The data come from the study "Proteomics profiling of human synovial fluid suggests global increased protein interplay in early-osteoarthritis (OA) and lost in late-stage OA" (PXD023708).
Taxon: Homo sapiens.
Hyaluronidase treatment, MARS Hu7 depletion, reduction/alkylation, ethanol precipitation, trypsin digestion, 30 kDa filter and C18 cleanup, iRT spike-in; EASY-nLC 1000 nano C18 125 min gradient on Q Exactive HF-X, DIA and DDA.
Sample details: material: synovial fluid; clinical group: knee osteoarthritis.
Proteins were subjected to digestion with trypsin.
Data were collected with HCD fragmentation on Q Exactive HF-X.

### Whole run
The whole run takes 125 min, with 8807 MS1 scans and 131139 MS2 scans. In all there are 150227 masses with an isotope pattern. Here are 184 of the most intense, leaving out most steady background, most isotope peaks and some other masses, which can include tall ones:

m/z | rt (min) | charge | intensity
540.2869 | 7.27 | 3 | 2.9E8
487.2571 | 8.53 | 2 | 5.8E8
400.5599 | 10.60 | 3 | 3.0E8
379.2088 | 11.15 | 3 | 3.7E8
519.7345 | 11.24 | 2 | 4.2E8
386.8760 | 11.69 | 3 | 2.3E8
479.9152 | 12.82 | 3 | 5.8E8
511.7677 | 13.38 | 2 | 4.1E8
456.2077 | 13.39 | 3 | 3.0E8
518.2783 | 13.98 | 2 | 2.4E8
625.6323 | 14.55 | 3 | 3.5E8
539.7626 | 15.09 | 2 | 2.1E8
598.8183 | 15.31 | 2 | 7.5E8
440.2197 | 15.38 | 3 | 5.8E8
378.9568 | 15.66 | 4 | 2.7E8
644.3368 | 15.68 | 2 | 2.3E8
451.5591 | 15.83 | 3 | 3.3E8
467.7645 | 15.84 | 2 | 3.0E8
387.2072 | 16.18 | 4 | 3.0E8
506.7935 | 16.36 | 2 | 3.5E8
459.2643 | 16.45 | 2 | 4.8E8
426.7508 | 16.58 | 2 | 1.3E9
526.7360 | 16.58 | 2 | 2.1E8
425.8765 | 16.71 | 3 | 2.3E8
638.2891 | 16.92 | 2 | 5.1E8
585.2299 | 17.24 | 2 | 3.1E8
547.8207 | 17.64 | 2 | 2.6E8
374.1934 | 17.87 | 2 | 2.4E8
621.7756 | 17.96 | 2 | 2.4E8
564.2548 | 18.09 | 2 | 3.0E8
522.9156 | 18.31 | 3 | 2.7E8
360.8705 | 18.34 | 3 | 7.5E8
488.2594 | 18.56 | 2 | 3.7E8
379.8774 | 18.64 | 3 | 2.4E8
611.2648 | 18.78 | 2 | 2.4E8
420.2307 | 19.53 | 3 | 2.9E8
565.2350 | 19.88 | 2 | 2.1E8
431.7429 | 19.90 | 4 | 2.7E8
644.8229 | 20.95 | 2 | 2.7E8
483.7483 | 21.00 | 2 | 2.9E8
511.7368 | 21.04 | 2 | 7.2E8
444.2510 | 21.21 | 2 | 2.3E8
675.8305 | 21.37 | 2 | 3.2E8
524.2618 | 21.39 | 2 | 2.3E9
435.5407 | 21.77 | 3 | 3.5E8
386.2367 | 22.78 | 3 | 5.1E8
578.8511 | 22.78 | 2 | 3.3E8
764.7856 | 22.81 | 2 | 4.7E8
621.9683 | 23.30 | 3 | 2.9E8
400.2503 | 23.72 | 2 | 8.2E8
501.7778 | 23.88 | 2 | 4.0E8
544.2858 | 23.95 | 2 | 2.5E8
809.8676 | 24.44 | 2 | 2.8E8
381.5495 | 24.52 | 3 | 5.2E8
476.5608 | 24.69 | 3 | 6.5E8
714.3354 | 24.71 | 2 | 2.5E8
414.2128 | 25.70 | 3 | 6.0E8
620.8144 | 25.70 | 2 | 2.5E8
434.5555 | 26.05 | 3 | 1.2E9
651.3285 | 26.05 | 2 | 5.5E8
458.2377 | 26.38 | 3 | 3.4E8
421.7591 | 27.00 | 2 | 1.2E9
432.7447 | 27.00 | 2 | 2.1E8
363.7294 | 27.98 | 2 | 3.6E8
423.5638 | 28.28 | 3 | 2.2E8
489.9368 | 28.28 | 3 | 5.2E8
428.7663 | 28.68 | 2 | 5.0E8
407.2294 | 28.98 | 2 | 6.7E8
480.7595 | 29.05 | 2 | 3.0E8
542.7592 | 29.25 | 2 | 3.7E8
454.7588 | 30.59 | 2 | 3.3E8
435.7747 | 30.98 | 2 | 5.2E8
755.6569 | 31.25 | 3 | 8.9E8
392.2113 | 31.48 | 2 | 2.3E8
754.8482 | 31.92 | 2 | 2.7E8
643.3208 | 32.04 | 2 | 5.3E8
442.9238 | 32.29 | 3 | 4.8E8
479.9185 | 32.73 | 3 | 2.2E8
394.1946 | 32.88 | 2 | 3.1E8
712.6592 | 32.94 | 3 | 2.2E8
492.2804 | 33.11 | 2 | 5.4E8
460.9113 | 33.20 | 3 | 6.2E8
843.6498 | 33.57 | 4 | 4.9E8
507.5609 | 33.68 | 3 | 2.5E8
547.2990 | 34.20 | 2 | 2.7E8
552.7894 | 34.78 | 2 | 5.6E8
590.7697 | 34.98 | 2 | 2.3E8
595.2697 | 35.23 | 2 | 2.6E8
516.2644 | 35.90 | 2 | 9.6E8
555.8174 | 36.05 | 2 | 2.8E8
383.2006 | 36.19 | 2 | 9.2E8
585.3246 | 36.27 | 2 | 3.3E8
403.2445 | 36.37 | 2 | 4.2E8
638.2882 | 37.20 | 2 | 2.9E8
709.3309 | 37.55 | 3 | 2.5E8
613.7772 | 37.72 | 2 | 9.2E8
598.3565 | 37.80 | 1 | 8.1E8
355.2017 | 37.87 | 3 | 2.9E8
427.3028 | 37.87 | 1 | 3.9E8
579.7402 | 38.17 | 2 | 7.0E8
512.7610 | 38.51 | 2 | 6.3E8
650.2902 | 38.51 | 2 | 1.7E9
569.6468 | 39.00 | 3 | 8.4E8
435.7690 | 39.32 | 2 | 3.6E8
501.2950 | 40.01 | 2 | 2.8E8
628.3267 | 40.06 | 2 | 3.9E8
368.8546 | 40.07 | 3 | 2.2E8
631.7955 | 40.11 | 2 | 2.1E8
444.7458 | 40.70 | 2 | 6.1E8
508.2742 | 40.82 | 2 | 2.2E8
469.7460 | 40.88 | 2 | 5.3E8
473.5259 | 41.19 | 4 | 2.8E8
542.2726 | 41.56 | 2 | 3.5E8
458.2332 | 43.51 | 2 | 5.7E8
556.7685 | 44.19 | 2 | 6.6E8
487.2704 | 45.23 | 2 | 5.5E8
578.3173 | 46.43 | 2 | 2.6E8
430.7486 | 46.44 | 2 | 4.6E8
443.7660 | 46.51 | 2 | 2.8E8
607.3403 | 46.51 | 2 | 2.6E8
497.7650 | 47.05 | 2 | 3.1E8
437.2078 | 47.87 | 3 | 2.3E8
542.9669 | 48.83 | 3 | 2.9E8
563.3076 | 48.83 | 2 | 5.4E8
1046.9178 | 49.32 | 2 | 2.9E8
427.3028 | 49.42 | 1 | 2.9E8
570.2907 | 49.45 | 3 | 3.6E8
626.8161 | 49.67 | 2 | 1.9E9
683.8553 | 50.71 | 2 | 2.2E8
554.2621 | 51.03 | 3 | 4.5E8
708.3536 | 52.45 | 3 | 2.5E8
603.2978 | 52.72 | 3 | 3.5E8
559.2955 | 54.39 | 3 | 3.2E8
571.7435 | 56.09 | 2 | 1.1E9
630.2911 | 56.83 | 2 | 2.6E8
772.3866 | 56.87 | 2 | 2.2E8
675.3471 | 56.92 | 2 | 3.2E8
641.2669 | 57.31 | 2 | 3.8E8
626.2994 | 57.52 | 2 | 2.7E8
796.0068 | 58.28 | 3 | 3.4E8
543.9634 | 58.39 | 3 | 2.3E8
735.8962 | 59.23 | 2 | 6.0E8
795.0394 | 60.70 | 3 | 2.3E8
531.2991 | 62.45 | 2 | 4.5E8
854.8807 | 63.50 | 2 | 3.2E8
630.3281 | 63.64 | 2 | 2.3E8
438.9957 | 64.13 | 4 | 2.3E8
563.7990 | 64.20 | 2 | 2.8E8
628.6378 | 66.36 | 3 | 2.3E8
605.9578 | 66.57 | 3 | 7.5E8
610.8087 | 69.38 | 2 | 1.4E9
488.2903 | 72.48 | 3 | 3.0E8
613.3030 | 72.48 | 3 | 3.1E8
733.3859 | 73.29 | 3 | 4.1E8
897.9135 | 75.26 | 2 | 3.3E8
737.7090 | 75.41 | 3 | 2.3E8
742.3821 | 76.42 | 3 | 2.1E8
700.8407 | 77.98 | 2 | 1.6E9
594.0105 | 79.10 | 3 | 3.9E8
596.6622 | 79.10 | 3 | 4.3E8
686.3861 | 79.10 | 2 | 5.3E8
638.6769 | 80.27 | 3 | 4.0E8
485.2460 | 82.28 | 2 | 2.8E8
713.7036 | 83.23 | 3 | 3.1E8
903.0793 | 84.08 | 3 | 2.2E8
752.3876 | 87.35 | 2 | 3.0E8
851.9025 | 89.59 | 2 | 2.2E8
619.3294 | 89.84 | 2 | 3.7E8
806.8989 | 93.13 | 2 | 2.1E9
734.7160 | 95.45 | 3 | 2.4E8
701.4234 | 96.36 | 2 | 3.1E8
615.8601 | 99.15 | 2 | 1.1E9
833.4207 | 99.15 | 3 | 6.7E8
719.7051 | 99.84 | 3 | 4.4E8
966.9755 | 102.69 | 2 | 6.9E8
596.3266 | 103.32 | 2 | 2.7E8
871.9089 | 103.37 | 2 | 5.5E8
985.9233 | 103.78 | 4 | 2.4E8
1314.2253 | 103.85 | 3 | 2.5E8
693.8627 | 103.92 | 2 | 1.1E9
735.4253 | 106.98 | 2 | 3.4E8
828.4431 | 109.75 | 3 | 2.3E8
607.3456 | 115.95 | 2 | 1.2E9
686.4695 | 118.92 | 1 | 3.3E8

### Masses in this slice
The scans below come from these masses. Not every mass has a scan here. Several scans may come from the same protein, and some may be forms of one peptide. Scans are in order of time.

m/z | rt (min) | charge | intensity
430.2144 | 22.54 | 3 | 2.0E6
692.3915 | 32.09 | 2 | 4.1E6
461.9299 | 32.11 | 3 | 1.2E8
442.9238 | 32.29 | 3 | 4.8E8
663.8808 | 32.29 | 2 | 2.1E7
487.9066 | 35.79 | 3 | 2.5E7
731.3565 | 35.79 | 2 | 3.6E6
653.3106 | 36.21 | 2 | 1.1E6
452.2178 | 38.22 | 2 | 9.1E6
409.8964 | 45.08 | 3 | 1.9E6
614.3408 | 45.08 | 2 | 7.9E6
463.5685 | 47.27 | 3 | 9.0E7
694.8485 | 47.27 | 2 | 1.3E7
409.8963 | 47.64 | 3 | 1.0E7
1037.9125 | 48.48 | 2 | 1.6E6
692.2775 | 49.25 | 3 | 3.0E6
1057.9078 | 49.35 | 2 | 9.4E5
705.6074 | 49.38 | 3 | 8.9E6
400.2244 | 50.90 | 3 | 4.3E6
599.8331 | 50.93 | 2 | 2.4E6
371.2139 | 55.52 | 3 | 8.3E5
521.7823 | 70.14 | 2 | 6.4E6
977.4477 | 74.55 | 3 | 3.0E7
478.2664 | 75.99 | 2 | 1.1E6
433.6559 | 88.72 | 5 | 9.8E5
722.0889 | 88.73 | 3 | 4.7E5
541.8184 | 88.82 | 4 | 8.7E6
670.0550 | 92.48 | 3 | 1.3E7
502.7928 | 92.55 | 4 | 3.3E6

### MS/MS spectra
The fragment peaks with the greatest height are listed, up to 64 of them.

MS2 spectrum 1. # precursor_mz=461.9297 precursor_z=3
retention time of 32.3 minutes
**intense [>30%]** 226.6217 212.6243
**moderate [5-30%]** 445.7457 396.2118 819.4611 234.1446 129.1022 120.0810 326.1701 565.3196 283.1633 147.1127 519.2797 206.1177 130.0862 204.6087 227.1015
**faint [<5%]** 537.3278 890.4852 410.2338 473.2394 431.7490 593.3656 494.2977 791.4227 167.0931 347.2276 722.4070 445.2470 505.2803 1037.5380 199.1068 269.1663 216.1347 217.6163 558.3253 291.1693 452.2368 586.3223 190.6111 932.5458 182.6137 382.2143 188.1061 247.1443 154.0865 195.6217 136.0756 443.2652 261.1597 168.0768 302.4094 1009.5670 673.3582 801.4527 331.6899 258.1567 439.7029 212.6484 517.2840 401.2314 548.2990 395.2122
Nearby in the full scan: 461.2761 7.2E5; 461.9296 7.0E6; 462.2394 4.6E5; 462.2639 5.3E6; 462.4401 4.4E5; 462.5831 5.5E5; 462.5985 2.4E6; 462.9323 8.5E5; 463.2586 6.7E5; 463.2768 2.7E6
Matches:
- RTH[Carbamidomethyl]LPEVFLSK (90%)
Peak identities: [(226.6217, "b3 2+"), (445.7457, "b7 2+"), (396.2118, "b6 2+"), (819.4611, "y7"), (234.1446, "y2"), (129.1022, "y1-H2O"), (120.0810, "immonium F"), (326.1701, "internal PEV"), (565.3196, "b4"), (283.1633, "b4 2+"), (147.1127, "y1"), (519.2797, "b8 2+"), (130.0862, "y1-NH3"), (227.1015, "internal PE"), (537.3278, "a4"), (890.4852, "b7"), (410.2338, "y7 2+"), (473.2394, "internal PEVF"), (593.3656, "y5"), (494.2977, "y4"), (791.4227, "b6"), (347.2276, "y3"), (722.4070, "y6"), (199.1068, "internal PE-CO"), (216.1347, "y2-H2O"), (217.6163, "b3-H2O 2+"), (452.2368, "b3"), (586.3223, "internal PEVFL"), (932.5458, "y8"), (247.1443, "internal VF"), (261.1597, "internal FL"), (673.3582, "internal PEVFLS"), (801.4527, "y7-H2O"), (331.6899, "b5 2+"), (258.1567, "b2"), (401.2314, "y7-H2O 2+"), (548.2990, "b4-NH3")]

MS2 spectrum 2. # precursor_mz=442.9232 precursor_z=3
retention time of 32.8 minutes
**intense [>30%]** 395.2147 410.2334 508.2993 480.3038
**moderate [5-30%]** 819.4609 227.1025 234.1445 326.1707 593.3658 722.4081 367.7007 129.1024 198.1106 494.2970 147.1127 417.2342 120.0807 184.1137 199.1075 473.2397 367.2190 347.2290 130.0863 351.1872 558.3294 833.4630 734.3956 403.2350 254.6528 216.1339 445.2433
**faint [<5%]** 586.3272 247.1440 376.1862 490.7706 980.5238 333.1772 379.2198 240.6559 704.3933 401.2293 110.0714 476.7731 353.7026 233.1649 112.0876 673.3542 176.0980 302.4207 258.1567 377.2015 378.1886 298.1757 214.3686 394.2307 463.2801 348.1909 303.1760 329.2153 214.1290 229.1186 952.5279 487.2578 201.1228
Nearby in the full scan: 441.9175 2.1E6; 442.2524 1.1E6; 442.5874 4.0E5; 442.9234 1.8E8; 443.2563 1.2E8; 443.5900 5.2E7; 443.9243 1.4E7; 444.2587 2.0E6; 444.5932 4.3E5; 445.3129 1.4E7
Compared with scan 1, this peptide measures about 57.02 Da lighter. The peaks in common include scan 1's y1, y2, y3, y4, y5, y6, y7 and y7 2+. Shifted by that mass, divided by the ion's charge: that scan's b3 to 395.2147, b3 2+ to 198.1106, b4 to 508.2993, b4 2+ to 254.6528, b5 2+ to 303.1760.
Matches:
- RTHLPEVFLSK (99%)
Peak identities: [(395.2147, "b3"), (410.2334, "y7 2+"), (508.2993, "b4"), (480.3038, "a4"), (819.4609, "y7"), (227.1025, "internal PE"), (234.1445, "y2"), (326.1707, "internal PEV"), (593.3658, "y5"), (722.4081, "y6"), (367.7007, "b6 2+"), (129.1024, "y1-H2O"), (198.1106, "b3 2+"), (494.2970, "y4"), (147.1127, "y1"), (417.2342, "b7 2+"), (120.0807, "immonium F"), (199.1075, "internal PE-CO"), (473.2397, "internal PEVF"), (367.2190, "a3"), (347.2290, "y3"), (130.0863, "y1-NH3"), (833.4630, "b7"), (734.3956, "b6"), (254.6528, "b4 2+"), (216.1339, "y2-H2O"), (586.3272, "internal PEVFL"), (247.1440, "internal VF"), (376.1862, "internal EVF"), (490.7706, "b8 2+"), (980.5238, "b8"), (704.3933, "y6-H2O"), (401.2293, "y7-H2O 2+"), (110.0714, "immonium H"), (112.0876, "immonium R-NH3"), (673.3542, "internal PEVFLS"), (258.1567, "b2"), (377.2015, "b3-H2O"), (378.1886, "b3-NH3"), (348.1909, "internal FLS"), (303.1760, "b5 2+"), (329.2153, "y3-H2O"), (229.1186, "internal EV"), (201.1228, "internal LS")]

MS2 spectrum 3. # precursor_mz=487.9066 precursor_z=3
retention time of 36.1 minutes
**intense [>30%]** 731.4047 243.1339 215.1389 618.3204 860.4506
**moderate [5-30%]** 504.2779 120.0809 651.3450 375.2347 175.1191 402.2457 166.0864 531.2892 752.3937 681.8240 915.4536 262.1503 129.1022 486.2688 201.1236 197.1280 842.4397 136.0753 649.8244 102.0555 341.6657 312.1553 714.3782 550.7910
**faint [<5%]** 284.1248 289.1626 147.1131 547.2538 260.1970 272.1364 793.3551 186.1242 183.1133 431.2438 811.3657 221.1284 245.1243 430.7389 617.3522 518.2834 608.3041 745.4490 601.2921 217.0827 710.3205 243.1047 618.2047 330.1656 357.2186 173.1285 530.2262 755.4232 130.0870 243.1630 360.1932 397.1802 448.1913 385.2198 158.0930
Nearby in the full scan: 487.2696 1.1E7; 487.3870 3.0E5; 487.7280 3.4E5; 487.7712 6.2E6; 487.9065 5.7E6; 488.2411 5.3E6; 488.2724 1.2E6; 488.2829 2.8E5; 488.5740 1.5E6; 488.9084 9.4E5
Matches:
- VM[Oxidation]DK[Carbamidomethyl]YTFELSR (90%)
Peak identities: [(504.2779, "y4"), (120.0809, "immonium F"), (651.3450, "y5"), (375.2347, "y3"), (175.1191, "y1"), (752.3937, "y6"), (681.8240, "y10 2+"), (915.4536, "y7"), (262.1503, "y2"), (486.2688, "y4-H2O"), (136.0753, "immonium Y"), (649.8244, "y10-CH4SO 2+"), (102.0555, "immonium E"), (312.1553, "internal ELS-H2O"), (550.7910, "y8 2+"), (547.2538, "b4"), (793.3551, "b6-H2O"), (183.1133, "b2-CH4SO"), (811.3657, "b6"), (245.1243, "y2-NH3"), (608.3041, "y9 2+"), (710.3205, "b5"), (330.1656, "internal ELS"), (530.2262, "b4-NH3"), (397.1802, "b6-H2O 2+"), (158.0930, "y1-NH3")]

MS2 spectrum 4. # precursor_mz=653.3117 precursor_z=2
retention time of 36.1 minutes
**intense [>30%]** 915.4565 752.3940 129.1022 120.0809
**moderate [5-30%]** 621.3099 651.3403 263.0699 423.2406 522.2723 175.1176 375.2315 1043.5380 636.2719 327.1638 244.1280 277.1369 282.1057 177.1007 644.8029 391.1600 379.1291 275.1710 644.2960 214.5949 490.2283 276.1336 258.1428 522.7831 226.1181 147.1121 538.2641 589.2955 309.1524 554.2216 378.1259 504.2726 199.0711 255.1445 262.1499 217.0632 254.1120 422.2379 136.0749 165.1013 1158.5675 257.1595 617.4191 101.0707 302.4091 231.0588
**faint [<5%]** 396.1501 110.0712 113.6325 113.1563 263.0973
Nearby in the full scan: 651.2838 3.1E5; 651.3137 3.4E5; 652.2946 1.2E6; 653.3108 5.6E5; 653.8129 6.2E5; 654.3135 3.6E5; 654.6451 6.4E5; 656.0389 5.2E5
Compared with scan 3, the neutral mass is about 156.09 Da lighter. The peaks in common include scan 3's y1, y2, y3, y4, y5, y6 and y7. Moved by the same mass: that scan's b4 to 391.1600 (b3 here), b5 to 554.2216 (b4 here).
Matches:
- M[Oxidation]DKYTFELSR (99%)
Peak identities: [(915.4565, "y7"), (752.3940, "y6"), (120.0809, "immonium F"), (621.3099, "precursor-CH4SO 2+"), (651.3403, "y5"), (263.0699, "b2"), (522.2723, "y8 2+"), (175.1176, "y1"), (375.2315, "y3"), (1043.5380, "y8"), (327.1638, "b3-CH4SO"), (244.1280, "internal DK"), (644.8029, "precursor-H2O 2+ isotope"), (391.1600, "b3"), (644.2960, "precursor-H2O 2+"), (490.2283, "b4-CH4SO"), (554.2216, "b4"), (504.2726, "y4"), (199.0711, "b2-CH4SO"), (262.1499, "y2"), (136.0749, "immonium Y"), (1158.5675, "y9")]

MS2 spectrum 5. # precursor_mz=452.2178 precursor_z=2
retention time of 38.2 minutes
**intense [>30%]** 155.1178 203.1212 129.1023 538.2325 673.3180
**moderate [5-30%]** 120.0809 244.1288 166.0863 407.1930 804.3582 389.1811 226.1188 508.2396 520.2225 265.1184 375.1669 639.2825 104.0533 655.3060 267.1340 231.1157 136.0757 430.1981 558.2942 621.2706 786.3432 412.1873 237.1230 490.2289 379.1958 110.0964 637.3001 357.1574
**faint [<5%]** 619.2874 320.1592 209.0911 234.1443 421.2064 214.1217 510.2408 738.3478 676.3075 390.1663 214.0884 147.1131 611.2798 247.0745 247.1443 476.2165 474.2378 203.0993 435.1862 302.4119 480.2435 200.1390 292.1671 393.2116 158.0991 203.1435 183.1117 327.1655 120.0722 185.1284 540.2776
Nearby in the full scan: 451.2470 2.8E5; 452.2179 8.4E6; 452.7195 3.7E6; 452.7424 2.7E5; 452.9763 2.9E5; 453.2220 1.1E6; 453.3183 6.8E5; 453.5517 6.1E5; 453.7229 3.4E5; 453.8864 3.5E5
Matches:
- VMDKYTF (99%)
Peak identities: [(203.1212, "a2"), (538.2325, "internal MDKY"), (673.3180, "y5"), (120.0809, "immonium F"), (166.0863, "y1"), (407.1930, "internal DKY"), (804.3582, "y6"), (508.2396, "internal DKYT"), (375.1669, "internal MDK"), (104.0533, "immonium M"), (655.3060, "y5-H2O"), (267.1340, "y2"), (231.1157, "b2"), (136.0757, "immonium Y"), (430.1981, "y3"), (558.2942, "y4"), (786.3432, "y6-H2O"), (412.1873, "y3-H2O"), (637.3001, "b5"), (619.2874, "b5-H2O"), (738.3478, "b6"), (474.2378, "b4"), (393.2116, "internal KYT"), (540.2776, "y4-H2O")]

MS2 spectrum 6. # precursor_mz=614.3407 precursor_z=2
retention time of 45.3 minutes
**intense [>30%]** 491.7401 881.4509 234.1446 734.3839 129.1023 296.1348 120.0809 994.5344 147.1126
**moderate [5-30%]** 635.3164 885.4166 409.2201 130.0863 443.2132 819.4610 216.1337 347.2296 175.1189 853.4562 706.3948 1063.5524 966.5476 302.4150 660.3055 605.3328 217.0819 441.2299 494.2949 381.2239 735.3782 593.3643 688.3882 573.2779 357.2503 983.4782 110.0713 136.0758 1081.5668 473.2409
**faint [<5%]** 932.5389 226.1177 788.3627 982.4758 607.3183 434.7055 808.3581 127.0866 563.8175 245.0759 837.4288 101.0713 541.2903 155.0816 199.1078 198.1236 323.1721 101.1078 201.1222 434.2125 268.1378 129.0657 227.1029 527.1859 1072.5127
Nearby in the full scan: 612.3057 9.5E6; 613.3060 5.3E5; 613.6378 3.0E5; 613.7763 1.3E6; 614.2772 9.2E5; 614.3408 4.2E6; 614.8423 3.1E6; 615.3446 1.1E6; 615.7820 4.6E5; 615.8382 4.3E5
Compared with scan 2, the neutral mass is about 99.08 Da lighter. Shared peaks include that scan's y1, y2, y3, y4, y5 and y7. Moved by the same mass: scan 2's b3 to 296.1348 (b2 here), b4 to 409.2201 (b3 here), b6 to 635.3164 (b5 here), b7 to 734.3839 (b6 here), b8 to 881.4509 (b7 here).
Matches:
- TH[Carbamidomethyl]LPEVFLSK (90%)
Peak identities: [(881.4509, "b7"), (234.1446, "y2"), (734.3839, "b6"), (129.1023, "y1-H2O"), (296.1348, "b2"), (120.0809, "immonium F"), (994.5344, "b8"), (147.1126, "y1"), (635.3164, "b5"), (409.2201, "b3"), (130.0863, "y1-NH3"), (819.4610, "y7"), (216.1337, "y2-H2O"), (347.2296, "y3"), (853.4562, "a7"), (1063.5524, "b9-H2O"), (605.3328, "precursor-H2O 2+"), (441.2299, "b7 2+"), (494.2949, "y4"), (381.2239, "a3"), (593.3643, "y5"), (110.0713, "immonium H"), (1081.5668, "b9"), (473.2409, "internal PEVF"), (932.5389, "y8"), (607.3183, "a5"), (563.8175, "y9 2+"), (541.2903, "b9 2+"), (199.1078, "internal PE-CO"), (101.1078, "immonium K"), (201.1222, "internal LS"), (268.1378, "a2"), (227.1029, "internal PE")]

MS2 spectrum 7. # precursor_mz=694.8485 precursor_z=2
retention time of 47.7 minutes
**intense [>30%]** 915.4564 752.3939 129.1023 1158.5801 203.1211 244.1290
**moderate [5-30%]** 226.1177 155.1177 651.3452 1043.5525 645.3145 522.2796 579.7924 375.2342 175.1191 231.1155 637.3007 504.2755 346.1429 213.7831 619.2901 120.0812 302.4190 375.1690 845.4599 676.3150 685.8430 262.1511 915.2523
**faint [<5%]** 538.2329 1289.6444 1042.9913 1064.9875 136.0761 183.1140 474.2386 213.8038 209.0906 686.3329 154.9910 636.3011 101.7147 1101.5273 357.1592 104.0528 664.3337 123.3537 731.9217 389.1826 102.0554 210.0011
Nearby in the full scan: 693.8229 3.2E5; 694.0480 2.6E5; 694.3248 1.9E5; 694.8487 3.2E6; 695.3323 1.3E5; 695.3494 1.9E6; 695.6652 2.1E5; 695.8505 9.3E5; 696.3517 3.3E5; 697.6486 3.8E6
Relative to scan 3, this peptide measures about 73.02 Da lighter. The peaks in common include that scan's y1, y2, y3, y4, y5, y6 and y7. Moved by the same mass, divided by the ion's charge: scan 3's b4 to 474.2386, b5 to 637.3007, y10 2+ to 645.3145.
Matches:
- VMDKYTFELSR (99%)
Peak identities: [(915.4564, "y7"), (752.3939, "y6"), (1158.5801, "y9"), (203.1211, "a2"), (244.1290, "internal DK"), (651.3452, "y5"), (1043.5525, "y8"), (645.3145, "y10 2+"), (522.2796, "y8 2+"), (579.7924, "y9 2+"), (375.2342, "y3"), (175.1191, "y1"), (231.1155, "b2"), (637.3007, "b5"), (504.2755, "y4"), (346.1429, "b3"), (619.2901, "b5-H2O"), (120.0812, "immonium F"), (375.1690, "internal MDK"), (685.8430, "precursor-H2O 2+"), (262.1511, "y2"), (538.2329, "internal MDKY"), (136.0761, "immonium Y"), (474.2386, "b4"), (686.3329, "precursor-NH3 2+"), (104.0528, "immonium M"), (102.0554, "immonium E")]

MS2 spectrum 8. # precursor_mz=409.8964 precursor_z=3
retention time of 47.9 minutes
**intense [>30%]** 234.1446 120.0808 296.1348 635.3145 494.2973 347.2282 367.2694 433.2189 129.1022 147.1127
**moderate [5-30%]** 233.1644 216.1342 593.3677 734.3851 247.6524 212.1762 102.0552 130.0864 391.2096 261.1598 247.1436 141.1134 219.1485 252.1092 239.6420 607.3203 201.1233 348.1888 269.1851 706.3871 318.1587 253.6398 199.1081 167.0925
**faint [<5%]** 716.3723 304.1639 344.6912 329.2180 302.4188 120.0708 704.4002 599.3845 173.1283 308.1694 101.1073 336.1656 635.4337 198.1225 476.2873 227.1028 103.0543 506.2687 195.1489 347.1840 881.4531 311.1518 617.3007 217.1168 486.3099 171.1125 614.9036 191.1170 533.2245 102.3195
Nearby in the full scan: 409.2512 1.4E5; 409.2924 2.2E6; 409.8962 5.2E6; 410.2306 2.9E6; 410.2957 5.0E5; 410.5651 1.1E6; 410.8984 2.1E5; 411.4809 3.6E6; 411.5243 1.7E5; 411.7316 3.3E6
The same neutral mass as scan 6, at another charge, but 3 min later. Recurring here: that scan's b5, b6, b7, y1, y2, y3, y4 and y5.
Matches:
- TH[Carbamidomethyl]LPEVFLSK (65%)
- [Carbamidomethyl]-THLPEVFLSK (10%)
The site of the modification is ambiguous.
Peak identities (top candidate): [(234.1446, "y2"), (120.0808, "immonium F"), (296.1348, "b2"), (635.3145, "b5"), (494.2973, "y4"), (347.2282, "y3"), (129.1022, "y1-H2O"), (147.1127, "y1"), (233.1644, "internal FL-CO"), (216.1342, "y2-H2O"), (593.3677, "y5"), (734.3851, "b6"), (247.6524, "y4 2+"), (102.0552, "immonium E"), (130.0864, "y1-NH3"), (391.2096, "b3-H2O"), (261.1598, "internal FL"), (247.1436, "internal VF"), (219.1485, "internal VF-CO"), (607.3203, "a5"), (201.1233, "internal LS"), (348.1888, "internal FLS"), (706.3871, "a6"), (318.1587, "b5 2+"), (253.6398, "b4 2+"), (199.1081, "internal PE-CO"), (716.3723, "b6-H2O"), (329.2180, "y3-H2O"), (704.4002, "y6-H2O"), (173.1283, "internal LS-CO"), (308.1694, "internal H[Carbamidomethyl]L"), (101.1073, "immonium K"), (476.2873, "y4-H2O"), (227.1028, "internal PE"), (506.2687, "b4"), (881.4531, "b7"), (617.3007, "b5-H2O"), (217.1168, "y2-NH3")]

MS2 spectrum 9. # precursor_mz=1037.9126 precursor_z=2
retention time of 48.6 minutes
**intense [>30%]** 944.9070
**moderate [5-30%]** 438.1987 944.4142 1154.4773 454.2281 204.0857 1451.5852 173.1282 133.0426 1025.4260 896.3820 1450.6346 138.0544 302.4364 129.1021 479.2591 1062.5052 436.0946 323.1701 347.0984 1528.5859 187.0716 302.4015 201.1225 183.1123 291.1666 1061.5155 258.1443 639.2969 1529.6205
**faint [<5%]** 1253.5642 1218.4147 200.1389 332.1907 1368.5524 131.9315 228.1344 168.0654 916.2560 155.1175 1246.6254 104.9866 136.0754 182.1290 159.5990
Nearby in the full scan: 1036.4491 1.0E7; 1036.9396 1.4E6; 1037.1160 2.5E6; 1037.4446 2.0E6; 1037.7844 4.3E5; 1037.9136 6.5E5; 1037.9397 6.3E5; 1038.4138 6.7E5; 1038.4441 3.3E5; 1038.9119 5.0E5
Matches:
- SLGEC[Carbamidomethyl]C[Carbamidomethyl]DVED[Dehydrated]STTC[Carbamidomethyl]FNAK (35%)
- SLGEC[Carbamidomethyl]C[Carbamidomethyl]DVEDS[Dehydrated]TTC[Carbamidomethyl]FNAK (20%)
- SLGEC[Carbamidomethyl]C[Carbamidomethyl]DVEDST[Dehydrated]TC[Carbamidomethyl]FNAK (15%)
- SLGEC[Carbamidomethyl]C[Carbamidomethyl]DVEDSTT[Dehydrated]C[Carbamidomethyl]FNAK (15%)
The site of the modification is ambiguous.
Peak identities (top candidate): [(1154.4773, "y10"), (173.1282, "a2"), (133.0426, "immonium C(cam)"), (1025.4260, "y9"), (129.1021, "y1-H2O"), (479.2591, "y4"), (436.0946, "internal C[Carbamidomethyl]C[Carbamidomethyl]D"), (347.0984, "internal GEC[Carbamidomethyl]"), (1528.5859, "y13"), (201.1225, "b2"), (183.1123, "b2-H2O"), (258.1443, "b3"), (639.2969, "y5"), (1253.5642, "y11"), (200.1389, "y2-H2O"), (332.1907, "y3"), (1368.5524, "y12")]

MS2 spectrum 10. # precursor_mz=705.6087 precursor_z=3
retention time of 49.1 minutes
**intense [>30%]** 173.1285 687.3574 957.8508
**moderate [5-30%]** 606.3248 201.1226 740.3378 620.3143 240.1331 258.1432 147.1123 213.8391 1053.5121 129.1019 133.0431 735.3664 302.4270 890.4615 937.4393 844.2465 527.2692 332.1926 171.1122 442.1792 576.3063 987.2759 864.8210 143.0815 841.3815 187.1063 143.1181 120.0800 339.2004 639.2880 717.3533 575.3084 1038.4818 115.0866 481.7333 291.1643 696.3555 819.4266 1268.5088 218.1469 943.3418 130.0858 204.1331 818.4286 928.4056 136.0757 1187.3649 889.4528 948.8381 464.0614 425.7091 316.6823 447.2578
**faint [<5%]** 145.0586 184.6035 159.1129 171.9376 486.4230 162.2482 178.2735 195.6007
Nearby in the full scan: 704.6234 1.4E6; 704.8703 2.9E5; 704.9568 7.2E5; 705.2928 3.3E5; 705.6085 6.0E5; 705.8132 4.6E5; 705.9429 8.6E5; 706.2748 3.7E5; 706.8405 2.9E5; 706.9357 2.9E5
Matches:
- SLGEC[Carbamidomethyl]C[Carbamidomethyl]DVEDSTTC[Carbamidomethyl]FNAK with a sodium ion in place of a proton (+21.982 Da) (unlocalised) (90%)
Peak identities: [(173.1285, "a2"), (957.8508, "y16 2+"), (201.1226, "b2"), (740.3378, "y6"), (240.1331, "y4 2+"), (258.1432, "b3"), (147.1123, "y1"), (129.1019, "y1-H2O"), (133.0431, "immonium C(cam)"), (844.2465, "b7"), (332.1926, "y3"), (171.1122, "internal LG"), (864.8210, "y14 2+"), (841.3815, "y7"), (143.1181, "internal LG-CO"), (120.0800, "immonium F"), (639.2880, "y5"), (218.1469, "y2"), (130.0858, "y1-NH3"), (928.4056, "y8"), (948.8381, "y16-H2O 2+")]

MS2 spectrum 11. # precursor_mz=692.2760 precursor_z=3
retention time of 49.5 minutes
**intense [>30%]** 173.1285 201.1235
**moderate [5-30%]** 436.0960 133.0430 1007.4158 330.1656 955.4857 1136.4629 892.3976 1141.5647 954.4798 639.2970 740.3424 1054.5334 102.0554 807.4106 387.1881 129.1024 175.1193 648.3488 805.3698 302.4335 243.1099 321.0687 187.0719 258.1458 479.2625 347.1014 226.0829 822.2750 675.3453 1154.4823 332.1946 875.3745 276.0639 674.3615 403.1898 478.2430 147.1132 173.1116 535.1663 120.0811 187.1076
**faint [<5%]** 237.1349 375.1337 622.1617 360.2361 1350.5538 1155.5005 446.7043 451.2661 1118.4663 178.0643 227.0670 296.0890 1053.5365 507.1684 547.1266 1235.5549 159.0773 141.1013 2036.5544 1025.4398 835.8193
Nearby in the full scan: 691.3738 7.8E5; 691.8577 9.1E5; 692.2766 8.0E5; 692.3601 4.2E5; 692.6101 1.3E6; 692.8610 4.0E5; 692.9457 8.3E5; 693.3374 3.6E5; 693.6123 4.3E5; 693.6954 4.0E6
Compared with scan 10, the neutral mass is about 40.00 Da lighter. Recurring here: scan 10's b2, b3, y1, y3, y5 and y6.
Matches:
- SLGEC[Carbamidomethyl]C[Carbamidomethyl]DVEDST[Dehydrated]TC[Carbamidomethyl]FNAK (65%)
- SLGEC[Carbamidomethyl]C[Carbamidomethyl]DVEDS[Dehydrated]TTC[Carbamidomethyl]FNAK (15%)
- SLGEC[Carbamidomethyl]C[Carbamidomethyl]DVED[Dehydrated]STTC[Carbamidomethyl]FNAK (5%)
The site of the modification is ambiguous.
Peak identities (top candidate): [(173.1285, "a2"), (201.1235, "b2"), (436.0960, "internal C[Carbamidomethyl]C[Carbamidomethyl]D"), (133.0430, "immonium C(cam)"), (1136.4629, "y10-H2O"), (892.3976, "y8-H2O"), (639.2970, "y5"), (740.3424, "y6"), (102.0554, "immonium E"), (387.1881, "b4"), (129.1024, "y1-H2O"), (805.3698, "y7-H2O"), (321.0687, "internal C[Carbamidomethyl]C[Carbamidomethyl]"), (187.0719, "internal GE"), (258.1458, "b3"), (479.2625, "y4"), (347.1014, "internal GEC[Carbamidomethyl]"), (822.2750, "b7"), (1154.4823, "y10"), (332.1946, "y3"), (276.0639, "internal C[Carbamidomethyl]D"), (403.1898, "y7-H2O 2+"), (147.1132, "y1"), (535.1663, "internal C[Carbamidomethyl]C[Carbamidomethyl]DV"), (120.0811, "immonium F"), (375.1337, "internal C[Carbamidomethyl]DV"), (446.7043, "y8-H2O 2+"), (159.0773, "internal GE-CO"), (1025.4398, "y9"), (835.8193, "y14-H2O 2+")]

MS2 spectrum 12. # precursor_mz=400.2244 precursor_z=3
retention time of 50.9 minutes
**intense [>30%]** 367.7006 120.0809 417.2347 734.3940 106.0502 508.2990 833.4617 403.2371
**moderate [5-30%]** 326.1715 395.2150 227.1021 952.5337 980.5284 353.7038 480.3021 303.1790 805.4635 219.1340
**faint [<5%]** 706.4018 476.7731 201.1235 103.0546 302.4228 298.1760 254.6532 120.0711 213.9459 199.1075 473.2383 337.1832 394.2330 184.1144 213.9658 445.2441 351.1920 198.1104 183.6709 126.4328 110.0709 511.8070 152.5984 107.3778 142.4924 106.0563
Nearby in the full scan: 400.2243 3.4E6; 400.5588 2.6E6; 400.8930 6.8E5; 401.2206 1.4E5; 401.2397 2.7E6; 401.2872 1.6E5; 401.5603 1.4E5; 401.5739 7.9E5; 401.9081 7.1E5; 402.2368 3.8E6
Compared with scan 2, the neutral mass is about 128.10 Da lighter. Shared peaks include that scan's b4, b4 2+, b5 2+, b6, b6 2+, b7, b7 2+ and b8. Moved by the same mass: scan 2's y2 to 106.0502 (y1 here), y3 to 219.1340 (y2 here).
Matches:
- RTHLPEVFLS (99%)
Peak identities: [(367.7006, "b6 2+"), (120.0809, "immonium F"), (417.2347, "b7 2+"), (734.3940, "b6"), (106.0502, "y1"), (508.2990, "b4"), (833.4617, "b7"), (326.1715, "internal PEV"), (395.2150, "b3"), (227.1021, "internal PE"), (952.5337, "a8"), (980.5284, "b8"), (480.3021, "a4"), (303.1790, "b5 2+"), (805.4635, "a7"), (219.1340, "y2"), (706.4018, "a6"), (201.1235, "y2-H2O"), (254.6532, "b4 2+"), (199.1075, "internal PE-CO"), (473.2383, "internal PEVF"), (198.1104, "b3 2+"), (110.0709, "immonium H")]

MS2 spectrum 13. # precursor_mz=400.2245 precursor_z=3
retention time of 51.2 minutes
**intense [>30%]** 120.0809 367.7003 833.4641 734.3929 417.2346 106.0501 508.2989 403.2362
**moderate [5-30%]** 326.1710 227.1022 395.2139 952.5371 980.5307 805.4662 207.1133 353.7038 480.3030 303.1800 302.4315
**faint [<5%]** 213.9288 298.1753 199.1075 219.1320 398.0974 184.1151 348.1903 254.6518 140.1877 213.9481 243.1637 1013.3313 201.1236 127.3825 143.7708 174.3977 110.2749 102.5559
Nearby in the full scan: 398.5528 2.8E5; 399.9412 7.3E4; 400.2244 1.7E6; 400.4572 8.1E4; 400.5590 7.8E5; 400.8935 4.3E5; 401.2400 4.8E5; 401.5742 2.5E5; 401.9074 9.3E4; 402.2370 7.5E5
The same precursor as scan 12 and at about the same time. The peaks in common include scan 12's b5 2+, b6, b6 2+, b7, b7 2+, b8, y1 and y2.
Matches:
- RTHLPEVFLS (99%)
Peak identities: [(120.0809, "immonium F"), (367.7003, "b6 2+"), (833.4641, "b7"), (734.3929, "b6"), (417.2346, "b7 2+"), (106.0501, "y1"), (508.2989, "b4"), (326.1710, "internal PEV"), (227.1022, "internal PE"), (395.2139, "b3"), (952.5371, "a8"), (980.5307, "b8"), (805.4662, "a7"), (480.3030, "a4"), (303.1800, "b5 2+"), (199.1075, "internal PE-CO"), (219.1320, "y2"), (348.1903, "y3-H2O"), (254.6518, "b4 2+"), (201.1236, "y2-H2O")]

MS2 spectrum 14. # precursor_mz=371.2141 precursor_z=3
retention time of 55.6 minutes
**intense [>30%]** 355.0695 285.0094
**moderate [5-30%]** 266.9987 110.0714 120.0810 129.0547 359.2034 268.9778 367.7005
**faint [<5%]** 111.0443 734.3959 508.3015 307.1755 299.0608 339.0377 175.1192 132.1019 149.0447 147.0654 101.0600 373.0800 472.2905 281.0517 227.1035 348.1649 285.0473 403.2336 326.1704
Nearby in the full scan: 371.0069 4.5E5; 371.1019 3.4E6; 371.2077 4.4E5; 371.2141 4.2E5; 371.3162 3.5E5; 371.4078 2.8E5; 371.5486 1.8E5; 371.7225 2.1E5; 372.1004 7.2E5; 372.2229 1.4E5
Against scan 12, this peptide measures about 87.03 Da lighter. The peaks in common include scan 12's b4, b6 and b6 2+. Moved by the same mass: scan 12's y2 to 132.1019 (y1 here).
Matches:
- RTHLPEVFL (50%)
Peak identities: [(110.0714, "immonium H"), (120.0810, "immonium F"), (367.7005, "b6 2+"), (734.3959, "b6"), (508.3015, "b4"), (132.1019, "y1")]

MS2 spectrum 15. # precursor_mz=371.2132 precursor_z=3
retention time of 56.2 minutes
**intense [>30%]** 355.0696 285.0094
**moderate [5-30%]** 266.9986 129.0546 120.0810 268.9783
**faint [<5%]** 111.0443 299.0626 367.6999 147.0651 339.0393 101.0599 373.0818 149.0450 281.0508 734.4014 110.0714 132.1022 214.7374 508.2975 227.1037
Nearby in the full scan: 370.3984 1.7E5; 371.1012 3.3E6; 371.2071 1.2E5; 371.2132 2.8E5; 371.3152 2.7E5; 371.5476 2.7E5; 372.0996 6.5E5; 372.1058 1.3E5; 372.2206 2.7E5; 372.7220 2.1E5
Against scan 12, this peptide measures about 87.03 Da lighter. The peaks in common include that scan's b4, b6 and b6 2+. Moved by the same mass: that scan's y2 to 132.1022 (y1 here).
Matches:
- RTHLPEVFL (60%)
Peak identities: [(120.0810, "immonium F"), (367.6999, "b6 2+"), (734.4014, "b6"), (110.0714, "immonium H"), (132.1022, "y1"), (508.2975, "b4")]

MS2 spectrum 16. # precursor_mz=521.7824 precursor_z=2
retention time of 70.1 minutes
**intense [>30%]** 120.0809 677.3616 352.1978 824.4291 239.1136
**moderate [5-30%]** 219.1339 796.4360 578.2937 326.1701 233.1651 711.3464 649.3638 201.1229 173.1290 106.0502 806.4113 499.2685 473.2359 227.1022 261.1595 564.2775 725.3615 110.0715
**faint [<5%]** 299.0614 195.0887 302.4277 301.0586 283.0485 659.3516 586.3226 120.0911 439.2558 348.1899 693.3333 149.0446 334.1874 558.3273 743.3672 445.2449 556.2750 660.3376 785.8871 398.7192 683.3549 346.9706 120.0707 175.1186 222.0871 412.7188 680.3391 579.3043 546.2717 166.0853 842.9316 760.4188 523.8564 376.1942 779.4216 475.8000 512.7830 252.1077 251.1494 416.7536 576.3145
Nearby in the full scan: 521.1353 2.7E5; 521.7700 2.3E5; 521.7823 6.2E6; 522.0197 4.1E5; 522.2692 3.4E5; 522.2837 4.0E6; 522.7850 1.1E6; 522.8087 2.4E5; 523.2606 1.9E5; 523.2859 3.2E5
Relative to scan 12, this peptide measures about 156.10 Da lighter. Shared peaks include scan 12's y1 and y2. Shifted by that mass: scan 12's b3 to 239.1136 (b2 here), b4 to 352.1978 (b3 here), b6 to 578.2937 (b5 here), b7 to 677.3616 (b6 here), b8 to 824.4291 (b7 here).
Matches:
- THLPEVFLS (99%)
Peak identities: [(120.0809, "immonium F"), (677.3616, "b6"), (352.1978, "b3"), (824.4291, "b7"), (239.1136, "b2"), (219.1339, "y2"), (796.4360, "a7"), (578.2937, "b5"), (326.1701, "internal PEV"), (233.1651, "internal FL-CO"), (649.3638, "a6"), (201.1229, "y2-H2O"), (106.0502, "y1"), (473.2359, "internal PEVF"), (227.1022, "internal PE"), (261.1595, "internal FL"), (110.0715, "immonium H"), (659.3516, "b6-H2O"), (586.3226, "internal PEVFL"), (439.2558, "internal LPEV"), (348.1899, "y3-H2O"), (334.1874, "b3-H2O"), (412.7188, "b7 2+"), (251.1494, "internal HL")]

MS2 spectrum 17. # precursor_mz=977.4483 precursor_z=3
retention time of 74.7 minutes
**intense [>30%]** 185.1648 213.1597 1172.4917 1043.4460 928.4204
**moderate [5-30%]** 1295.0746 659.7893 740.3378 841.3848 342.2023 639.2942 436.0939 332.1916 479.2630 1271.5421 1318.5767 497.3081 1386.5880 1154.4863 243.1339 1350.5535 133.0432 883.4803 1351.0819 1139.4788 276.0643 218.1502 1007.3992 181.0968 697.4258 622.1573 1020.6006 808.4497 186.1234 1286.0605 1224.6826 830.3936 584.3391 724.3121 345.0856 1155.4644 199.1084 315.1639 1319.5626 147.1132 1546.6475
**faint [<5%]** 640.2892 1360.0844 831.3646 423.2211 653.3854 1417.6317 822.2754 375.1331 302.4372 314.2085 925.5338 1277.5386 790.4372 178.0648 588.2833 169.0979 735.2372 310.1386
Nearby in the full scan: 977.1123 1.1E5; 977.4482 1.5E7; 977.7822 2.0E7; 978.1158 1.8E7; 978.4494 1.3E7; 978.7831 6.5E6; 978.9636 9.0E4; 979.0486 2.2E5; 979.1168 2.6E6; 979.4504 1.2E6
Against scan 10, the neutral mass is about 815.52 Da heavier. Shared peaks include scan 10's y1, y2, y3, y5, y6, y7 and y8.
Matches:
- VLEPTLK[Carbamidomethyl]SLGEC[Carbamidomethyl]C[Carbamidomethyl]DVEDSTTC[Carbamidomethyl]FNAK (70%)
Peak identities: [(185.1648, "a2"), (213.1597, "b2"), (1172.4917, "y10"), (1043.4460, "y9"), (928.4204, "y8"), (1295.0746, "y22 2+"), (740.3378, "y6"), (841.3848, "y7"), (342.2023, "b3"), (639.2942, "y5"), (436.0939, "internal C[Carbamidomethyl]C[Carbamidomethyl]D"), (332.1916, "y3"), (479.2630, "y4"), (1271.5421, "y11"), (497.3081, "internal PTLK[Carbamidomethyl]"), (1386.5880, "y12"), (1154.4863, "y10-H2O"), (243.1339, "internal LE"), (133.0432, "immonium C(cam)"), (1351.0819, "y23-NH3 2+"), (1139.4788, "y19 2+"), (276.0643, "internal C[Carbamidomethyl]D"), (218.1502, "y2"), (181.0968, "internal PT-H2O"), (697.4258, "internal PTLK[Carbamidomethyl]SL"), (1020.6006, "b9-H2O"), (1286.0605, "y22-H2O 2+"), (1224.6826, "b11"), (830.3936, "b14 2+"), (584.3391, "internal PTLK[Carbamidomethyl]S"), (1155.4644, "y10-NH3"), (199.1084, "internal PT"), (315.1639, "y3-NH3"), (147.1132, "y1"), (653.3854, "b6"), (375.1331, "internal C[Carbamidomethyl]DV"), (314.2085, "a3"), (925.5338, "b8")]

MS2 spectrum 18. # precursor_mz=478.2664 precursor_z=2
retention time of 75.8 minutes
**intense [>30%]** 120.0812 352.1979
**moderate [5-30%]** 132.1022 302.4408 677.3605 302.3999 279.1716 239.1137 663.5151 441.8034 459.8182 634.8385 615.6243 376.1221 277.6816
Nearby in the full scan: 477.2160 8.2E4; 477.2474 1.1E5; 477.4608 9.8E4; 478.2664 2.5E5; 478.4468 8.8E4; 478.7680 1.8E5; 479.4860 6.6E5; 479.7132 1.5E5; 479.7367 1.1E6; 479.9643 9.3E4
Relative to scan 16, the neutral mass is about 87.03 Da lighter. Shared peaks include scan 16's b2, b3 and b6. Shifted by that mass: that scan's y2 to 132.1022 (y1 here).
Matches:
- THLPEVFL (95%)
Peak identities: [(120.0812, "immonium F"), (352.1979, "b3"), (132.1022, "y1"), (677.3605, "b6"), (279.1716, "y2"), (239.1137, "b2")]

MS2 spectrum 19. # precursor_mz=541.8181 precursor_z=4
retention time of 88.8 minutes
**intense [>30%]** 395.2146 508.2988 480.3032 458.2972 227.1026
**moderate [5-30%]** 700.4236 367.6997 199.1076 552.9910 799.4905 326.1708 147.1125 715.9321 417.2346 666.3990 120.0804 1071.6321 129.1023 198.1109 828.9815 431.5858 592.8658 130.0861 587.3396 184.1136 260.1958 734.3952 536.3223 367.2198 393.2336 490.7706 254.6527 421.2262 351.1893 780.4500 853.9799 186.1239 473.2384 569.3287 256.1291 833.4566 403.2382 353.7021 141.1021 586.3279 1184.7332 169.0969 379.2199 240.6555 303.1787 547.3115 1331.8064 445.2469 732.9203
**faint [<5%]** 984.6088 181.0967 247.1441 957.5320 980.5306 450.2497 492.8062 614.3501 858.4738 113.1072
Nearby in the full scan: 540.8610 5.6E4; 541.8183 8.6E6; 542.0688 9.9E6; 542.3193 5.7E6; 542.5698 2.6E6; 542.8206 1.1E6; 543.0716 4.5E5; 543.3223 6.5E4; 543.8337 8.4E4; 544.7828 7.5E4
Against scan 2, this peptide measures about 837.50 Da heavier. The peaks in common include that scan's b5 2+, b6, b6 2+, b7, b7 2+, b8, b8 2+ and y1. Shifted by that mass, divided by the ion's charge: that scan's y2 to 1071.6321 (y9 here), y3 to 1184.7332 (y10 here), y7 2+ to 828.9815 (y14 2+ here).
Matches:
- RTHLPEVFLSK[Carbamidomethyl]VLEPTLK (90%)
Peak identities: [(395.2146, "b3"), (508.2988, "b4"), (480.3032, "a4"), (458.2972, "y4"), (227.1026, "internal PE"), (700.4236, "y6"), (367.6997, "b6 2+"), (199.1076, "internal PT"), (552.9910, "y14 3+"), (799.4905, "y7"), (326.1708, "internal PEV"), (147.1125, "y1"), (715.9321, "y12 2+"), (417.2346, "b7 2+"), (666.3990, "y11 2+"), (120.0804, "immonium F"), (1071.6321, "y9"), (129.1023, "y1-H2O"), (198.1109, "b3 2+"), (828.9815, "y14 2+"), (592.8658, "y10 2+"), (130.0861, "y1-NH3"), (587.3396, "y5"), (260.1958, "y2"), (734.3952, "b6"), (536.3223, "y9 2+"), (367.2198, "a3"), (490.7706, "b8 2+"), (254.6527, "b4 2+"), (780.4500, "y13 2+"), (853.9799, "b14 2+"), (473.2384, "internal PEVF"), (569.3287, "y5-H2O"), (833.4566, "b7"), (1184.7332, "y10"), (303.1787, "b5 2+"), (547.3115, "b9 2+"), (732.9203, "b12 2+"), (984.6088, "y8"), (181.0967, "internal PT-H2O"), (247.1441, "internal VF"), (980.5306, "b8"), (492.8062, "y8 2+")]

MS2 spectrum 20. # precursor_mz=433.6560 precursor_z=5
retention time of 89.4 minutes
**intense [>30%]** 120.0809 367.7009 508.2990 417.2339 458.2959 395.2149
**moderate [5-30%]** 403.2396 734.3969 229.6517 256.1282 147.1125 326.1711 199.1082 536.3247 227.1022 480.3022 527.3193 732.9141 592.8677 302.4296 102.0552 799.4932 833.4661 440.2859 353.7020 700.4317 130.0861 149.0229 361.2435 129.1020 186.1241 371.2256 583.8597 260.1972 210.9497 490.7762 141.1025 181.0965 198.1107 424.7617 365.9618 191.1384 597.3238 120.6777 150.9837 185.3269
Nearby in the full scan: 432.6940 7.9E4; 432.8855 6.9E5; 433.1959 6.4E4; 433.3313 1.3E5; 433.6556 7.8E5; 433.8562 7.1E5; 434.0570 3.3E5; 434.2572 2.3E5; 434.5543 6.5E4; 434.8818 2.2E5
The same neutral mass as scan 19, in a different charge state. The peaks in common include scan 19's b12 2+, y1, y2, y4, y6, y7, y9 2+ and y10 2+.
Matches:
- RTHLPEVFLSK[Carbamidomethyl]VLEPTLK (75%)
Peak identities: [(120.0809, "immonium F"), (367.7009, "b6 2+"), (508.2990, "b4"), (417.2339, "b7 2+"), (458.2959, "y4"), (395.2149, "b3"), (734.3969, "b6"), (229.6517, "y4 2+"), (147.1125, "y1"), (326.1711, "internal PEV"), (199.1082, "internal PT"), (536.3247, "y9 2+"), (227.1022, "internal PE"), (480.3022, "a4"), (527.3193, "y9-H2O 2+"), (732.9141, "b12 2+"), (592.8677, "y10 2+"), (102.0552, "immonium E"), (799.4932, "y7"), (833.4661, "b7"), (440.2859, "y4-H2O"), (700.4317, "y6"), (130.0861, "y1-NH3"), (361.2435, "y3"), (129.1020, "y1-H2O"), (583.8597, "y10-H2O 2+"), (260.1972, "y2"), (490.7762, "b8 2+"), (181.0965, "internal PT-H2O"), (198.1107, "b3 2+")]

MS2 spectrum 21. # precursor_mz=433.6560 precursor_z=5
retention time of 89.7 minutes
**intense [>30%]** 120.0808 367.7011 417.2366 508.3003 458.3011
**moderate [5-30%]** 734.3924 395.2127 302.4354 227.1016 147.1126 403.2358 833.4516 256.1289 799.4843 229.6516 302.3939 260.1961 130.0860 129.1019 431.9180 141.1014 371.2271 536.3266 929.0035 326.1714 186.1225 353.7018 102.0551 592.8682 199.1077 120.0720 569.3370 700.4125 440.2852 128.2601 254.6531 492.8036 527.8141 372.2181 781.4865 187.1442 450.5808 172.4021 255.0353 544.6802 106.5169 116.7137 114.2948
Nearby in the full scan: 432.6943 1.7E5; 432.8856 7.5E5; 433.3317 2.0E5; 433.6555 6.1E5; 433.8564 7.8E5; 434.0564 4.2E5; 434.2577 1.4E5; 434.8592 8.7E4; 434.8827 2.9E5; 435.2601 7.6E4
Same neutral mass as scan 19, in a different charge state. Recurring here: that scan's y1, y2, y4, y6, y7, y8 2+, y9 2+ and y10 2+.
Matches:
- RTHLPEVFLSK[Carbamidomethyl]VLEPTLK (90%)
Peak identities: [(120.0808, "immonium F"), (367.7011, "b6 2+"), (417.2366, "b7 2+"), (508.3003, "b4"), (458.3011, "y4"), (734.3924, "b6"), (395.2127, "b3"), (227.1016, "internal PE"), (147.1126, "y1"), (833.4516, "b7"), (799.4843, "y7"), (229.6516, "y4 2+"), (260.1961, "y2"), (130.0860, "y1-NH3"), (129.1019, "y1-H2O"), (536.3266, "y9 2+"), (326.1714, "internal PEV"), (102.0551, "immonium E"), (592.8682, "y10 2+"), (199.1077, "internal PT"), (569.3370, "y5-H2O"), (700.4125, "y6"), (440.2852, "y4-H2O"), (254.6531, "b4 2+"), (492.8036, "y8 2+"), (527.8141, "y9-NH3 2+"), (781.4865, "y7-H2O")]

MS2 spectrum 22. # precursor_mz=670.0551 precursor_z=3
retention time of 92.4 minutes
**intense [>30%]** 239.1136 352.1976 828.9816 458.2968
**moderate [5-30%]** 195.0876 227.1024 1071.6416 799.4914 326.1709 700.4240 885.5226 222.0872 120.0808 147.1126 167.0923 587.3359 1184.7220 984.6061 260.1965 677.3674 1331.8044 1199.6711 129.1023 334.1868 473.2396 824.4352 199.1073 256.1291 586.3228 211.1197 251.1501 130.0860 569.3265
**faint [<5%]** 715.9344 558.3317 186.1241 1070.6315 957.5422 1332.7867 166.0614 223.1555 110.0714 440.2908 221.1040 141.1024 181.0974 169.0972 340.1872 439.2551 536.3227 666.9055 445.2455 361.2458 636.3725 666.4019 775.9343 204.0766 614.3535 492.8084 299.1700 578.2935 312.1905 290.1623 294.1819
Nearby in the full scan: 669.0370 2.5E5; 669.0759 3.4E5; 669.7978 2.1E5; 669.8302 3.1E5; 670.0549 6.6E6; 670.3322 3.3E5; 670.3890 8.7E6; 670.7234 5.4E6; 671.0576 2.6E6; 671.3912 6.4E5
Against scan 19, this peptide measures about 156.10 Da lighter. Shared peaks include that scan's y8, y8 2+, y9, y9 2+, y10, y11 2+, y12 2+ and y14 2+. Shifted by that mass: scan 19's b3 to 239.1136 (b2 here), b4 to 352.1976 (b3 here), b6 to 578.2935 (b5 here), b7 to 677.3674 (b6 here), b8 to 824.4352 (b7 here).
Matches:
- THLPEVFLSK[Carbamidomethyl]VLEPTLK (90%)
Peak identities: [(239.1136, "b2"), (352.1976, "b3"), (828.9816, "y14 2+"), (458.2968, "y4"), (227.1024, "internal PE"), (1071.6416, "y9"), (799.4914, "y7"), (326.1709, "internal PEV"), (700.4240, "y6"), (885.5226, "y15 2+"), (120.0808, "immonium F"), (147.1126, "y1"), (587.3359, "y5"), (1184.7220, "y10"), (984.6061, "y8"), (260.1965, "y2"), (677.3674, "b6"), (1331.8044, "y11"), (129.1023, "y1-H2O"), (334.1868, "b3-H2O"), (473.2396, "internal PEVF"), (824.4352, "b7"), (199.1073, "internal PT"), (586.3228, "internal PEVFL"), (211.1197, "a2"), (251.1501, "internal HL"), (130.0860, "y1-NH3"), (569.3265, "y5-H2O"), (715.9344, "y12 2+"), (223.1555, "internal HL-CO"), (110.0714, "immonium H"), (440.2908, "y4-H2O"), (221.1040, "b2-H2O"), (181.0974, "internal PT-H2O"), (340.1872, "internal LPE"), (439.2551, "internal LPEV"), (536.3227, "y9 2+"), (666.9055, "y11 2+ isotope"), (361.2458, "y3"), (636.3725, "y16 3+"), (666.4019, "y11 2+"), (775.9343, "b13 2+"), (492.8084, "y8 2+"), (578.2935, "b5"), (312.1905, "internal PTL"), (294.1819, "internal PTL-H2O")]

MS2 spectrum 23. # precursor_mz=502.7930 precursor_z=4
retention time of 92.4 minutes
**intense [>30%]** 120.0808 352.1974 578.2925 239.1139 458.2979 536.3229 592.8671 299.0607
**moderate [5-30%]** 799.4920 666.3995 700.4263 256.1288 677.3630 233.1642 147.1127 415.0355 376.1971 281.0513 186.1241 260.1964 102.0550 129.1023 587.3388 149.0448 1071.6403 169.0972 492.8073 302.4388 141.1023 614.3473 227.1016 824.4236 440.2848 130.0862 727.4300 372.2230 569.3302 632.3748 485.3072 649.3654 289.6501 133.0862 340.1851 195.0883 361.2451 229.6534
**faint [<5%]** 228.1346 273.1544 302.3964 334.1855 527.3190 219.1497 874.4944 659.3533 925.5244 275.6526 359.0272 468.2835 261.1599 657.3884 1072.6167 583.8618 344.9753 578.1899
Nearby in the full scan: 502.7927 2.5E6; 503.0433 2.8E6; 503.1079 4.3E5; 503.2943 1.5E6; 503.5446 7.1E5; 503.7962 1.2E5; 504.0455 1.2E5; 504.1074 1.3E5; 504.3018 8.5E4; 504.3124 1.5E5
The same neutral mass as scan 22, at another charge and at about the same time. Shared peaks include that scan's y4, y5, y6, y7, y8 2+, y9, y9 2+ and y11 2+.
Matches:
- THLPEVFLSK[Carbamidomethyl]VLEPTLK (90%)
Peak identities: [(120.0808, "immonium F"), (352.1974, "b3"), (578.2925, "b5"), (239.1139, "b2"), (458.2979, "y4"), (536.3229, "y9 2+"), (592.8671, "y10 2+"), (799.4920, "y7"), (666.3995, "y11 2+"), (700.4263, "y6"), (677.3630, "b6"), (233.1642, "internal FL-CO"), (147.1127, "y1"), (260.1964, "y2"), (102.0550, "immonium E"), (129.1023, "y1-H2O"), (587.3388, "y5"), (1071.6403, "y9"), (492.8073, "y8 2+"), (227.1016, "internal PE"), (824.4236, "b7"), (440.2848, "y4-H2O"), (130.0862, "y1-NH3"), (372.2230, "internal SK[Carbamidomethyl]V"), (569.3302, "y5-H2O"), (485.3072, "internal LSK[Carbamidomethyl]V"), (649.3654, "a6"), (289.6501, "b5 2+"), (340.1851, "internal LPE"), (361.2451, "y3"), (229.6534, "y4 2+"), (273.1544, "internal SK[Carbamidomethyl]"), (334.1855, "b3-H2O"), (527.3190, "y9-H2O 2+"), (659.3533, "b6-H2O"), (261.1599, "internal FL"), (657.3884, "y11-H2O 2+"), (583.8618, "y10-H2O 2+")]

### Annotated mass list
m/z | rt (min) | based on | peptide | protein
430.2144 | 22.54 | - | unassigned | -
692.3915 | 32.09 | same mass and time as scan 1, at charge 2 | RTH[Carbamidomethyl]LPEVFLSK | GC
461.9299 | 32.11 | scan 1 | RTH[Carbamidomethyl]LPEVFLSK | GC
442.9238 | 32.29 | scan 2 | RTHLPEVFLSK | GC
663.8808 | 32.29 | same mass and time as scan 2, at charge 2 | RTHLPEVFLSK | GC
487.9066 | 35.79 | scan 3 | VM[Oxidation]DK[Carbamidomethyl]YTFELSR | GC
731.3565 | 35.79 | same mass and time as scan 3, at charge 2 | VM[Oxidation]DK[Carbamidomethyl]YTFELSR | GC
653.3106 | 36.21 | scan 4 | M[Oxidation]DKYTFELSR | GC
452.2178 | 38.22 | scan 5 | VMDKYTF | GC
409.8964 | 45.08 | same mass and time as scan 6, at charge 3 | TH[Carbamidomethyl]LPEVFLSK | GC
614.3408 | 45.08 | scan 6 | TH[Carbamidomethyl]LPEVFLSK | GC
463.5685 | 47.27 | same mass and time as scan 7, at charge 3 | VMDKYTFELSR | GC
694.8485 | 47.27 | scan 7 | VMDKYTFELSR | GC
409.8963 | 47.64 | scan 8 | TH[Carbamidomethyl]LPEVFLSK (uncertain) | GC, if the peptide is right
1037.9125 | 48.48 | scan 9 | SLGEC[Carbamidomethyl]C[Carbamidomethyl]DVED[Dehydrated]STTC[Carbamidomethyl]FNAK (site uncertain) | GC
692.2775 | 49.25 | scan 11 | SLGEC[Carbamidomethyl]C[Carbamidomethyl]DVEDST[Dehydrated]TC[Carbamidomethyl]FNAK (site uncertain) | GC
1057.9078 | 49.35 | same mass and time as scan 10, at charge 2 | SLGEC[Carbamidomethyl]C[Carbamidomethyl]DVEDSTTC[Carbamidomethyl]FNAK, carrying a sodium ion in place of a proton (+21.982 Da) at an undetermined site | GC
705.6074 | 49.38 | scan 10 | SLGEC[Carbamidomethyl]C[Carbamidomethyl]DVEDSTTC[Carbamidomethyl]FNAK with a sodium ion in place of a proton (+21.982 Da) (unlocalised) | GC
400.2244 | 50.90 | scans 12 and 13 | RTHLPEVFLS | GC
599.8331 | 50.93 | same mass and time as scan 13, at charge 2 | RTHLPEVFLS | GC
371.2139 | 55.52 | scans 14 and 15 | RTHLPEVFL (uncertain) | GC, if the peptide is right
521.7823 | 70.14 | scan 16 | THLPEVFLS | GC
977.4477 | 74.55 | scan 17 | VLEPTLK[Carbamidomethyl]SLGEC[Carbamidomethyl]C[Carbamidomethyl]DVEDSTTC[Carbamidomethyl]FNAK (uncertain) | GC, if the peptide is right
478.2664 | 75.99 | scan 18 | THLPEVFL | GC
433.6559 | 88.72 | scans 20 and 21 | RTHLPEVFLSK[Carbamidomethyl]VLEPTLK | GC
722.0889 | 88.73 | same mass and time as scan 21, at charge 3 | RTHLPEVFLSK[Carbamidomethyl]VLEPTLK | GC
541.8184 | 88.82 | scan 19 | RTHLPEVFLSK[Carbamidomethyl]VLEPTLK | GC
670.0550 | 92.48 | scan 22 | THLPEVFLSK[Carbamidomethyl]VLEPTLK | GC
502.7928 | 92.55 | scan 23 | THLPEVFLSK[Carbamidomethyl]VLEPTLK | GC

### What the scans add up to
- Scans 1, 2, 3, 4, 5, 6, 7, 9, 10, 11, 12, 13, 16, 18, 19, 21, 22 and 23: 11 peptides of Vitamin D-binding protein (GC, P02774). These scans cover residues 342-388 of its 474 residues. Scans 8, 14, 15, 17 and 20 may belong here too.